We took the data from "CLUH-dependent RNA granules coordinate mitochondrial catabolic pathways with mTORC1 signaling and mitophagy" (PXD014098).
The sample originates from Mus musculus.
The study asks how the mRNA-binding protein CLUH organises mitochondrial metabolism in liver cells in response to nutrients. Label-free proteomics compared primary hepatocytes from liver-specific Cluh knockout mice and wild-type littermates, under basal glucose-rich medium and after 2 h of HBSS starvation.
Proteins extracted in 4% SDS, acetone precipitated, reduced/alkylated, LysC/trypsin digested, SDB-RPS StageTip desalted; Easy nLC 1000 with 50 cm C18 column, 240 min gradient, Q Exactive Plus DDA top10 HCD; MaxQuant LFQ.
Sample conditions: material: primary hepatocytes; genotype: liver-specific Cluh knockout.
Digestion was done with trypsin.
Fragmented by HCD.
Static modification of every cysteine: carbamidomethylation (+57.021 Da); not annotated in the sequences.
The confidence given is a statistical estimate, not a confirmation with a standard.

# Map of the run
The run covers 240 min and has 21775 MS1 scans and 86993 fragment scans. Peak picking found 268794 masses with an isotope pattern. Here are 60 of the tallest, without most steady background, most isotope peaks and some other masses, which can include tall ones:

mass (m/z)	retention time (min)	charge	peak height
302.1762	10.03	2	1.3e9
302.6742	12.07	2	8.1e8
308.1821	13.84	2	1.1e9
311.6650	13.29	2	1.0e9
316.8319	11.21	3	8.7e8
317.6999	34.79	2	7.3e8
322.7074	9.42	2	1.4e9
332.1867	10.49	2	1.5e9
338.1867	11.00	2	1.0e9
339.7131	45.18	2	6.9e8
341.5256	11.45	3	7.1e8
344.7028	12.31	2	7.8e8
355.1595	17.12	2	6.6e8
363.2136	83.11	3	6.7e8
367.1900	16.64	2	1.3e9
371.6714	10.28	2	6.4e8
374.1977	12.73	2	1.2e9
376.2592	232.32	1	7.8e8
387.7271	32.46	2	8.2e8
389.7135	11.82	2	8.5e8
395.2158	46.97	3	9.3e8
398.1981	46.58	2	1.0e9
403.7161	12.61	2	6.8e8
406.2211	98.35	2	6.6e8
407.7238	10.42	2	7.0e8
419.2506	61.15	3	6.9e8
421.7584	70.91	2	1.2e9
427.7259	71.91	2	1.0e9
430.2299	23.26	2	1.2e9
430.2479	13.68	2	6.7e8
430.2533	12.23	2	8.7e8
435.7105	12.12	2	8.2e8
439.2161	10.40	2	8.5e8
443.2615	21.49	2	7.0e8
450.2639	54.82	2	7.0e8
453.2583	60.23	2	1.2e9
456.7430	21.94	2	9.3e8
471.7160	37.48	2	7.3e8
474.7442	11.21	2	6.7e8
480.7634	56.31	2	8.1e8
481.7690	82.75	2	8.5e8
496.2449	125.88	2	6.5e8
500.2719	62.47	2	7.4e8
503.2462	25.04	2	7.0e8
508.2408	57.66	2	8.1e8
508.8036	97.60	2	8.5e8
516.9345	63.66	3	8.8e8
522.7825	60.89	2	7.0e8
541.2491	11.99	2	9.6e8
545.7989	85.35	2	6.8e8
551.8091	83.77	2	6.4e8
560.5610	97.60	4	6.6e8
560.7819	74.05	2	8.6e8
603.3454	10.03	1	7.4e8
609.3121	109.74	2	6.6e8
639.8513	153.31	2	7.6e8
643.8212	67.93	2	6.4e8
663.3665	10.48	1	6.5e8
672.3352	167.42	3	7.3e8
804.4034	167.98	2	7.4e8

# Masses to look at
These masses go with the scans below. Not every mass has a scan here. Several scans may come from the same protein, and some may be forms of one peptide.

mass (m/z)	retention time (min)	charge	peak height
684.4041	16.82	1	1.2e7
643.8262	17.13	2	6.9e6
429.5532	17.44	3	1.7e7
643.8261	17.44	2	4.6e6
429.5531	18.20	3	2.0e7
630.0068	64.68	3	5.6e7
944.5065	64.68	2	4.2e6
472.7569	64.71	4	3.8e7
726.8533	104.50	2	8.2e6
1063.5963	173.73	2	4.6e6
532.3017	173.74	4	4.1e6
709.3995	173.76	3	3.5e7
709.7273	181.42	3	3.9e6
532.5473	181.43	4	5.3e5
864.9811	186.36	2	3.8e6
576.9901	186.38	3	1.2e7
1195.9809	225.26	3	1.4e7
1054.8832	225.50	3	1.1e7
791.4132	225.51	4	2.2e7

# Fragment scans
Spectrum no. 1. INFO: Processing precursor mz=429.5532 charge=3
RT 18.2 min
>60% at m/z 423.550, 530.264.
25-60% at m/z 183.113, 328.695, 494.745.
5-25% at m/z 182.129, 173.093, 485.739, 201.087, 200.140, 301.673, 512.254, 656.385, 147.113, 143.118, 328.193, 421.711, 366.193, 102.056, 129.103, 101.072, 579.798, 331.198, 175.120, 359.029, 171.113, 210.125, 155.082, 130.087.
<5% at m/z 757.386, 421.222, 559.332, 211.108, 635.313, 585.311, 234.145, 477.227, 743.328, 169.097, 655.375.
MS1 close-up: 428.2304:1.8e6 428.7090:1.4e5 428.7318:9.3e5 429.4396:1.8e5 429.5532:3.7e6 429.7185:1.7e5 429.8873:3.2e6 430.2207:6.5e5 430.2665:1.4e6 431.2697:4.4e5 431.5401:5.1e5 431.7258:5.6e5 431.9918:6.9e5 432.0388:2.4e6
Hits:
1. QVAQQ[Deamidated]EAERAR: 55%
2. QVAQ[Deamidated]QEAERAR: 45%
Localization is not certain.
Protein: Prohibitin 1 (Phb1, P67778)
Peaks accounted for (top candidate): 101.072 (a1) | 102.056 (imm E) | 143.118 (int(VA-CO)) | 171.113 (int(VA)) | 173.093 (int(EA-CO)) | 175.120 (y1) | 200.140 (a2) | 201.087 (int(EA)) | 210.125 (b2-H2O) | 211.108 (b2-NH3) | 301.673 (y5++) | 366.193 (y6++) | 421.711 (y7-H2O++) | 423.550 (prec-H2O+++) | 485.739 (y8-H2O++) | 494.745 (y8++) | 530.264 (y9++) | 579.798 (y10++) | 585.311 (y5-NH3)

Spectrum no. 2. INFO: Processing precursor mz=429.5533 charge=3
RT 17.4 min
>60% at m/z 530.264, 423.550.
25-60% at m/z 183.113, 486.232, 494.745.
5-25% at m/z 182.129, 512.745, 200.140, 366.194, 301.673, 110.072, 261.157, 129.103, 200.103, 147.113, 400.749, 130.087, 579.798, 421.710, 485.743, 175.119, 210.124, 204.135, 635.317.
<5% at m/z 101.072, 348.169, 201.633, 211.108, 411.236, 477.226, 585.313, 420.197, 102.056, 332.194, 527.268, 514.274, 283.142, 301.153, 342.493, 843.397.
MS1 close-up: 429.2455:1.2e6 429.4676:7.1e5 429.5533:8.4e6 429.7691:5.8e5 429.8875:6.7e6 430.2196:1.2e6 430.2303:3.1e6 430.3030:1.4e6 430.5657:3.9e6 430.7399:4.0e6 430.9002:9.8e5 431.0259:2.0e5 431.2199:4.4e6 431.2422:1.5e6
Hits:
1. QVAQQ[Deamidated]EAERAR: 90%
2. QVAQ[Deamidated]QEAERAR: 10%
Localization is not certain.
Protein: Prohibitin 1 (Phb1, P67778)
Peaks accounted for (top candidate): 101.072 (a1) | 102.056 (imm E) | 175.119 (y1) | 200.103 (int(AQ)) | 200.140 (a2) | 201.633 (y3++) | 210.124 (b2-H2O) | 211.108 (b2-NH3) | 301.673 (y5++) | 366.194 (y6++) | 421.710 (y7-H2O++) | 423.550 (prec-H2O+++) | 485.743 (y8-H2O++) | 486.232 (y8-NH3++) | 494.745 (y8++) | 514.274 (y4-NH3) | 530.264 (y9++) | 579.798 (y10++) | 585.313 (y5-NH3) | 843.397 (y7-NH3)

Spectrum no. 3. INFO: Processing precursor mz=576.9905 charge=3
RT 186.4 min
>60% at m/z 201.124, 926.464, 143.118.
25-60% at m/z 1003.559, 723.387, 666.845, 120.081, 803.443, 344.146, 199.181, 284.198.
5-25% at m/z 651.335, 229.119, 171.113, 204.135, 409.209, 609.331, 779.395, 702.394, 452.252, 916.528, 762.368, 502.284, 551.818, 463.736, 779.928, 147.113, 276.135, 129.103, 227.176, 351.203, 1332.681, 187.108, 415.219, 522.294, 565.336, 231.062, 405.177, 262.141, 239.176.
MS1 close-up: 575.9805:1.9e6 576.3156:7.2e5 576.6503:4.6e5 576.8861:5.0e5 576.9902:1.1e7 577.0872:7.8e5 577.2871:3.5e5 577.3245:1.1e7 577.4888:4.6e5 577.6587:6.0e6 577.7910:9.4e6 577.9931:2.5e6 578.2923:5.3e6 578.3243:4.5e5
Hits:
1. GLILDDVSLTHLTFGK: 99%
Protein: Prohibitin 1 (Phb1, P67778)
Peaks accounted for: 120.081 (imm F) | 129.103 (y1-H2O) | 143.118 (a2) | 147.113 (y1) | 171.113 (b2) | 187.108 (y2-NH3) | 199.181 (int(LI-CO)) | 201.124 (int(SL)) | 204.135 (y2) | 227.176 (int(LI)) | 229.119 (int(LD)) | 231.062 (int(DD)) | 284.198 (b3) | 344.146 (int(LDD)) | 351.203 (y3) | 415.219 (int(DVSL)) | 452.252 (y4) | 502.284 (y9++) | 551.818 (y10++) | 565.336 (y5) | 609.331 (y11++) | 666.845 (y12++) | 702.394 (y6) | 723.387 (y13++) | 779.928 (y14++) | 803.443 (y7) | 916.528 (y8) | 1003.559 (y9) | 1332.681 (y12)

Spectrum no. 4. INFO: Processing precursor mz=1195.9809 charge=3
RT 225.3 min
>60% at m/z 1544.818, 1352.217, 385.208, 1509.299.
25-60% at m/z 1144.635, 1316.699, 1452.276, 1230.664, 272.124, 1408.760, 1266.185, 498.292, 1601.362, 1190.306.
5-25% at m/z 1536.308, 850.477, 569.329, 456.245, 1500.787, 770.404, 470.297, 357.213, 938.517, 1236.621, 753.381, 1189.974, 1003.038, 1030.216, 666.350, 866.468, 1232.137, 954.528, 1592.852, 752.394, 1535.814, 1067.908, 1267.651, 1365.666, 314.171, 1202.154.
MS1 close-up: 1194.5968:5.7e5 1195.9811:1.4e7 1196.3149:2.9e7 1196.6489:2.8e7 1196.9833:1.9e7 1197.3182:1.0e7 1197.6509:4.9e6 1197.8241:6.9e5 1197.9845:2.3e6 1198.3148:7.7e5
Hits:
1. AAELIANSLATAGDGLIELRKLEAAEDIAYQLSR: 99%
Protein: Prohibitin 1 (Phb1, P67778)
Peaks accounted for: 272.124 (b3) | 314.171 (int(AEL)) | 357.213 (a4) | 385.208 (b4) | 470.297 (a5) | 498.292 (b5) | 569.329 (b6) | 666.350 (y5) | 752.394 (b8-H2O) | 753.381 (b8-NH3) | 770.404 (b8) | 850.477 (y7) | 866.468 (b9-NH3) | 938.517 (y16++) | 954.528 (b10) | 1003.038 (y17++) | 1144.635 (y20++) | 1189.974 (prec-H2O+++) | 1190.306 (prec-NH3+++) | 1202.154 (y21++) | 1230.664 (y22++) | 1236.621 (y11) | 1266.185 (y23++) | 1316.699 (y24++) | 1352.217 (y25++) | 1365.666 (y12) | 1408.760 (y26++) | 1452.276 (y27++) | 1500.787 (y28-NH3++) | 1509.299 (y28++) | 1535.814 (y29-H2O++) | 1536.308 (y29-NH3++) | 1544.818 (y29++) | 1592.852 (y30-NH3++) | 1601.362 (y30++)

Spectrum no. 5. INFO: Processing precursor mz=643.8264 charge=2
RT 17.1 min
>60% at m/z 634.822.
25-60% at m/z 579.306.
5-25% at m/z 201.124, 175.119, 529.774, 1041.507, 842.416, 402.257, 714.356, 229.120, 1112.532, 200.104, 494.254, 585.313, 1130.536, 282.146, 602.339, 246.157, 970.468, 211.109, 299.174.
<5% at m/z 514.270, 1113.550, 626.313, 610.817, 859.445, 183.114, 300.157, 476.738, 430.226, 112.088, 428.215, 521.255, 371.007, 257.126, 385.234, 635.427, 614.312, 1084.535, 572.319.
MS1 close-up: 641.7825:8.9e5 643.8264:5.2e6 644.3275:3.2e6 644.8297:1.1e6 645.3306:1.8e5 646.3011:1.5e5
Hits:
1. Q[Deamidated]VAQQEAERAR: 99%
Protein: Prohibitin 1 (Phb1, P67778)
Peaks accounted for: 112.088 (imm R-NH3) | 175.119 (y1) | 200.104 (int(AQ)) | 201.124 (a2) | 211.109 (b2-H2O) | 229.120 (b2) | 246.157 (y2) | 257.126 (int(QQ)) | 282.146 (b3-H2O) | 299.174 (int(VAQ)) | 300.157 (b3) | 385.234 (y3-NH3) | 402.257 (y3) | 428.215 (b4) | 430.226 (y7++) | 494.254 (y8++) | 514.270 (y4-NH3) | 521.255 (b9++) | 529.774 (y9++) | 579.306 (y10++) | 585.313 (y5-NH3) | 602.339 (y5) | 634.822 (prec-H2O++) | 714.356 (y6-NH3) | 842.416 (y7-NH3) | 859.445 (y7) | 970.468 (y8-NH3) | 1041.507 (b9) | 1112.532 (b10)

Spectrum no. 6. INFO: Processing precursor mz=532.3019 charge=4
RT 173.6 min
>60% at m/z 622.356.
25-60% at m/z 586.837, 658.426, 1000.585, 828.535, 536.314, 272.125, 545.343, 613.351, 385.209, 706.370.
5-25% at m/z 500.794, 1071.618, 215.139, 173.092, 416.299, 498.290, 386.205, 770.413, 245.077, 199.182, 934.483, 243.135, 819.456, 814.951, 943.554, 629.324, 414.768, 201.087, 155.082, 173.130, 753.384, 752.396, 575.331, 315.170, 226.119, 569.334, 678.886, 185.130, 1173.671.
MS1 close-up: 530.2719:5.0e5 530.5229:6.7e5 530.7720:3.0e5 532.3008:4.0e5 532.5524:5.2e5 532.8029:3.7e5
Against scan 4, the neutral mass is about 1459.74 Da lighter. Shared peaks include scan 4's b3, b4, b5, b6 and b8. Shifted by that mass, divided by the ion's charge: scan 4's y20++ to 414.768 (y7++ here), y22++ to 500.794 (y9++ here), y23++ to 536.314 (y10++ here), y24++ to 586.837 (y11++ here), y25++ to 622.356 (y12++ here).
Hits:
1. AAELIANSLATAGDGLIELRK: 99%
Protein: Prohibitin 1 (Phb1, P67778)
Peaks accounted for: 155.082 (int(AT-H2O)) | 173.092 (int(AT)) | 185.130 (int(IA)) | 201.087 (int(AE)) | 215.139 (int(EL-CO)) | 243.135 (int(EL)) | 272.125 (b3) | 315.170 (int(NSL)) | 385.209 (b4) | 386.205 (int(IANS)) | 414.768 (y7++) | 416.299 (y3) | 498.290 (b5) | 500.794 (y9++) | 536.314 (y10++) | 545.343 (y4) | 569.334 (b6) | 586.837 (y11++) | 613.351 (y12-H2O++) | 622.356 (y12++) | 658.426 (y5) | 678.886 (y13++) | 752.396 (b8-H2O) | 753.384 (b8-NH3) | 770.413 (b8) | 814.951 (y16++) | 828.535 (y7) | 943.554 (y8) | 1000.585 (y9) | 1071.618 (y10)

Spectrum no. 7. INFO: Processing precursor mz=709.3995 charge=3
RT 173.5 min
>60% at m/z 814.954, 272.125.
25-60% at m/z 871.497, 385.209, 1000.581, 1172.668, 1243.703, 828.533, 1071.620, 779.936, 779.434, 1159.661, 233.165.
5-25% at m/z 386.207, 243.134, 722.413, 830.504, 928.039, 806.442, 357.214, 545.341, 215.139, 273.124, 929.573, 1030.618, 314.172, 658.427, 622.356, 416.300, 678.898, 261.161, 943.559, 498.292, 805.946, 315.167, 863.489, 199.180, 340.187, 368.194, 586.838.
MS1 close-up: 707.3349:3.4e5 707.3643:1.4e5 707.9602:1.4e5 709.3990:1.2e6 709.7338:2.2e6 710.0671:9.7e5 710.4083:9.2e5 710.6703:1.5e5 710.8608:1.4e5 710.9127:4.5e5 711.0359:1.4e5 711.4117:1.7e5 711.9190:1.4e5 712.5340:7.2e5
The same neutral mass as scan 6, at another charge and at about the same time. The peaks in common include scan 6's y7, y8, y9, y10, y11++, y12++, y13++ and y16++.
Hits:
1. AAELIANSLATAGDGLIELRK: 99%
Protein: Prohibitin 1 (Phb1, P67778)
Peaks accounted for: 215.139 (int(EL-CO)) | 243.134 (int(EL)) | 272.125 (b3) | 314.172 (int(AEL)) | 315.167 (int(NSL)) | 357.214 (a4) | 385.209 (b4) | 386.207 (int(IANS)) | 416.300 (y3) | 498.292 (b5) | 545.341 (y4) | 586.838 (y11++) | 622.356 (y12++) | 658.427 (y5) | 678.898 (y13++) | 722.413 (y14++) | 779.434 (y15++) | 779.936 (y15++ 13C) | 805.946 (y16-H2O++) | 806.442 (y16-NH3++) | 814.954 (y16++) | 828.533 (y7) | 871.497 (y17++) | 928.039 (y18++) | 943.559 (y8) | 1000.581 (y9) | 1071.620 (y10) | 1172.668 (y11) | 1243.703 (y12)

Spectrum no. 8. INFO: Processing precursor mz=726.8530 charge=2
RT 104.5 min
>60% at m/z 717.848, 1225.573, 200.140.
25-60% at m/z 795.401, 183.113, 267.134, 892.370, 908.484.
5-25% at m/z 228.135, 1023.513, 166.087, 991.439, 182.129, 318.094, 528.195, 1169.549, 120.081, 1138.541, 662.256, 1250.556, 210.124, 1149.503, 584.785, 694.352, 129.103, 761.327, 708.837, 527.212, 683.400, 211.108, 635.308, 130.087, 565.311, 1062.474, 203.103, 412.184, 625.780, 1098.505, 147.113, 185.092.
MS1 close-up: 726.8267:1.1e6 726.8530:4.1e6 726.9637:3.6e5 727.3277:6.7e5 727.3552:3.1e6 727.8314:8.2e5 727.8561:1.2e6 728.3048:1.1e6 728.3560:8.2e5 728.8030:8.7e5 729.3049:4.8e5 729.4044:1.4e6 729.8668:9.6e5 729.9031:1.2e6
Hits:
1. QVSDDLTERAATF: 99%
Protein: Prohibitin 1 (Phb1, P67778)
Peaks accounted for: 120.081 (imm F) | 166.087 (y1) | 200.140 (a2) | 210.124 (b2-H2O) | 211.108 (b2-NH3) | 228.135 (b2) | 267.134 (y2) | 318.094 (int(SDD)) | 412.184 (b4-H2O) | 527.212 (b5-H2O) | 528.195 (b5-NH3) | 565.311 (y5) | 584.785 (b11-H2O++) | 635.308 (b12-H2O++) | 694.352 (y6) | 717.848 (prec-H2O++) | 795.401 (y7) | 908.484 (y8) | 1023.513 (y9) | 1098.505 (b10-NH3) | 1138.541 (y10) | 1169.549 (b11-NH3) | 1225.573 (y11)

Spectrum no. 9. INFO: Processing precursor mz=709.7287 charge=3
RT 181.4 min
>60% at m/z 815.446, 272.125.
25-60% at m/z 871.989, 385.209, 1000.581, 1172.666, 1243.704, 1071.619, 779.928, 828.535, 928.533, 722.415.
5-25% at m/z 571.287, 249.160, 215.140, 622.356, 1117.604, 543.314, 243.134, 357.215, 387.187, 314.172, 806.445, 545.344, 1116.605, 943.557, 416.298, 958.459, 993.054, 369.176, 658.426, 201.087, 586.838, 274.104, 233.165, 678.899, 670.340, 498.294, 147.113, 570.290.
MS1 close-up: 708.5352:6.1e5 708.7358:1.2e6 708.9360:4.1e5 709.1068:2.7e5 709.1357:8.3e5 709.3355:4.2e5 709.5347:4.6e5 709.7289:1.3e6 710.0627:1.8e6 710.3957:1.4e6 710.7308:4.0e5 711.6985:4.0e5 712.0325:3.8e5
Compared with scan 6, this peptide measures about 0.99 Da heavier. The peaks in common include scan 6's y5, y7, y8, y9, y10, y11++, y12++ and y13++. Moved by the same mass, divided by the ion's charge: scan 6's y16++ to 815.446.
Hits:
1. AAELIAN[Deamidated]SLATAGDGLIELRK: 99%
Protein: Prohibitin 1 (Phb1, P67778)
Peaks accounted for: 147.113 (y1) | 201.087 (int(AE)) | 215.140 (int(EL-CO)) | 243.134 (int(EL)) | 272.125 (b3) | 274.104 (int(AN[Deamidated]S)) | 314.172 (int(AEL)) | 357.215 (a4) | 385.209 (b4) | 387.187 (int(IAN[Deamidated]S)) | 416.298 (y3) | 498.294 (b5) | 545.344 (y4) | 586.838 (y11++) | 622.356 (y12++) | 658.426 (y5) | 678.899 (y13++) | 722.415 (y14++) | 779.928 (y15++) | 806.445 (y16-H2O++) | 815.446 (y16++) | 828.535 (y7) | 871.989 (y17++) | 928.533 (y18++) | 943.557 (y8) | 993.054 (y19++) | 1000.581 (y9) | 1071.619 (y10) | 1172.666 (y11) | 1243.704 (y12)

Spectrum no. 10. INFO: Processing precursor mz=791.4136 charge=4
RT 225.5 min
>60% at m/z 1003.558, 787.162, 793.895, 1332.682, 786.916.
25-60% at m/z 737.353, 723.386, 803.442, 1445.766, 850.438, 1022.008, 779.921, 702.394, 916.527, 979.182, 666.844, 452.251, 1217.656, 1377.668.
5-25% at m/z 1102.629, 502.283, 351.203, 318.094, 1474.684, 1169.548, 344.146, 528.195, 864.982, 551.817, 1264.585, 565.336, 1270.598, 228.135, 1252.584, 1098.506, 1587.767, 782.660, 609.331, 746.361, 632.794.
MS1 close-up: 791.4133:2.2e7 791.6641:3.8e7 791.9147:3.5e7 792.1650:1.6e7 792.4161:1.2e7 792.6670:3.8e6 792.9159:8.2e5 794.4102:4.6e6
Compared with scan 3, the neutral mass is about 1433.68 Da heavier. The peaks in common include that scan's y9, y9++, y10++, y11++, y12, y12++, y13++ and y14++.
Hits:
1. QVSDDLTERAATFGLILDDVSLTHLTFGK: 99%
Protein: Prohibitin 1 (Phb1, P67778)
Peaks accounted for: 228.135 (b2) | 318.094 (int(SDD)) | 344.146 (int(DDL)) | 351.203 (y3) | 452.251 (y4) | 502.283 (y9++) | 528.195 (b5-NH3) | 551.817 (y10++) | 565.336 (y5) | 609.331 (y11++) | 666.844 (y12++) | 702.394 (y6) | 723.386 (y13++) | 737.353 (b14-H2O++) | 746.361 (b14++) | 779.921 (y14++) | 786.916 (prec-H2O++++) | 787.162 (prec-NH3++++) | 793.895 (b15-H2O++) | 803.442 (y7) | 850.438 (b16-H2O++) | 864.982 (y16++) | 916.527 (y8) | 979.182 (y27+++) | 1003.558 (y9) | 1022.008 (b19-H2O++) | 1098.506 (b10-NH3) | 1102.629 (y10) | 1169.548 (b11-NH3) | 1217.656 (y11) | 1270.598 (b12-NH3) | 1332.682 (y12) | 1445.766 (y13) | 1474.684 (b14-NH3) | 1587.767 (b15-NH3)

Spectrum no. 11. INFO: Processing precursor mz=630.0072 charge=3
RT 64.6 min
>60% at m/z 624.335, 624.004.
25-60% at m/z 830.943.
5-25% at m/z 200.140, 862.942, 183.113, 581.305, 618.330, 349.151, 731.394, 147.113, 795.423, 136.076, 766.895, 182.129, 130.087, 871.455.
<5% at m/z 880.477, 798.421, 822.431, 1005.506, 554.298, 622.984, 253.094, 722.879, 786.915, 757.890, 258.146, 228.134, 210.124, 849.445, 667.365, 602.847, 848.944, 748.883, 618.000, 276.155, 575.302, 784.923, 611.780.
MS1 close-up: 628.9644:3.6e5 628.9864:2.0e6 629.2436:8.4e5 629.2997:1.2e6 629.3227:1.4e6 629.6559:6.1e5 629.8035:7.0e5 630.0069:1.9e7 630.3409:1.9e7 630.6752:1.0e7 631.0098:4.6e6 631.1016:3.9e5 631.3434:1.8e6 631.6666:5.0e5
Compared with scan 2, the neutral mass is about 601.36 Da heavier. Shifted by that mass, divided by the ion's charge: that scan's y8++ to 795.423 (y13++ here), y9++ to 830.943 (y14++ here), y10++ to 880.477 (y15++ here).
Hits:
1. QVAQQEAERARFVVEK: 99%
Protein: Prohibitin 1 (Phb1, P67778)
Peaks accounted for: 130.087 (y1-NH3) | 147.113 (y1) | 200.140 (a2) | 210.124 (b2-H2O) | 228.134 (b2) | 258.146 (y2-H2O) | 276.155 (y2) | 554.298 (y14+++) | 602.847 (y10++) | 624.004 (prec-H2O+++) | 624.335 (prec-NH3+++) | 667.365 (y11++) | 722.879 (y12-NH3++) | 731.394 (y12++) | 748.883 (b13-NH3++) | 786.915 (y13-NH3++) | 795.423 (y13++) | 798.421 (b14-NH3++) | 822.431 (y14-NH3++) | 830.943 (y14++) | 862.942 (b15-NH3++) | 871.455 (b15++) | 880.477 (y15++)

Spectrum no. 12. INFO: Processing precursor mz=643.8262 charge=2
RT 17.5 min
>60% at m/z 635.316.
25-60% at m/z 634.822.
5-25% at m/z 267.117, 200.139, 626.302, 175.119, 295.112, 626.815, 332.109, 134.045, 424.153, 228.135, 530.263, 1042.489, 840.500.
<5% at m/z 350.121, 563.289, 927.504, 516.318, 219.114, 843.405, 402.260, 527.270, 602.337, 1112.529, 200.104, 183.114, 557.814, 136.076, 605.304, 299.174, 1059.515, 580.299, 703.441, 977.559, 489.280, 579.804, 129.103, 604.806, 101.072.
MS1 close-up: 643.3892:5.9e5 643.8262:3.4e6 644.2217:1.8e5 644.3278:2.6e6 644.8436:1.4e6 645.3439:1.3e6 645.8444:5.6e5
The same neutral mass as scan 2, at another charge and at about the same time. Shared peaks include that scan's y1, y9++ and y10++.
Hits:
1. QVAQQ[Deamidated]EAERAR: 85%
2. QVAQ[Deamidated]QEAERAR: 10%
Localization is not certain.
Protein: Prohibitin 1 (Phb1, P67778)
Peaks accounted for (top candidate): 101.072 (a1) | 175.119 (y1) | 200.104 (int(AQ)) | 200.139 (a2) | 228.135 (b2) | 299.174 (b3) | 402.260 (y3) | 530.263 (y9++) | 579.804 (y10++) | 602.337 (y5) | 634.822 (prec-H2O++) | 635.316 (prec-NH3++) | 843.405 (y7-NH3) | 1042.489 (y9-NH3) | 1059.515 (y9) | 1112.529 (b10)

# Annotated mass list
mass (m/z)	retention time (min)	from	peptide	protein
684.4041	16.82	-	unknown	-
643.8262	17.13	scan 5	Q[Deamidated]VAQQEAERAR	Phb1
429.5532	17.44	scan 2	QVAQQ[Deamidated]EAERAR (site uncertain)	Phb1
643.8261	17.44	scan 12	QVAQQ[Deamidated]EAERAR (site uncertain)	Phb1
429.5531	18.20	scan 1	QVAQQ[Deamidated]EAERAR (site uncertain)	Phb1
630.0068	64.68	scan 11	QVAQQEAERARFVVEK	Phb1
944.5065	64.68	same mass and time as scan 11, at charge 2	QVAQQEAERARFVVEK	Phb1
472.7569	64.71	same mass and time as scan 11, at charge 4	QVAQQEAERARFVVEK	Phb1
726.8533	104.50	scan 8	QVSDDLTERAATF	Phb1
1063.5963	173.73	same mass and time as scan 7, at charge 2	AAELIANSLATAGDGLIELRK	Phb1
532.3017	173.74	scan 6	AAELIANSLATAGDGLIELRK	Phb1
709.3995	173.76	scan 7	AAELIANSLATAGDGLIELRK	Phb1
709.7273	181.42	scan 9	AAELIAN[Deamidated]SLATAGDGLIELRK	Phb1
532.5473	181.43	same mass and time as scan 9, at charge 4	AAELIAN[Deamidated]SLATAGDGLIELRK	Phb1
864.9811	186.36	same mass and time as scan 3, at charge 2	GLILDDVSLTHLTFGK	Phb1
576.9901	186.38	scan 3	GLILDDVSLTHLTFGK	Phb1
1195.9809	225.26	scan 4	AAELIANSLATAGDGLIELRKLEAAEDIAYQLSR	Phb1
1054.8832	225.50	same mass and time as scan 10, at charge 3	QVSDDLTERAATFGLILDDVSLTHLTFGK	Phb1
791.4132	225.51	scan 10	QVSDDLTERAATFGLILDDVSLTHLTFGK	Phb1

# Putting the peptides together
- Scans 1, 2, 3, 4, 5, 6, 7, 8, 9, 10, 11 and 12: 7 peptides of Prohibitin 1 (Phb1, P67778). These scans cover residues 149-177, 187-202 and 220-253 of its 272 residues.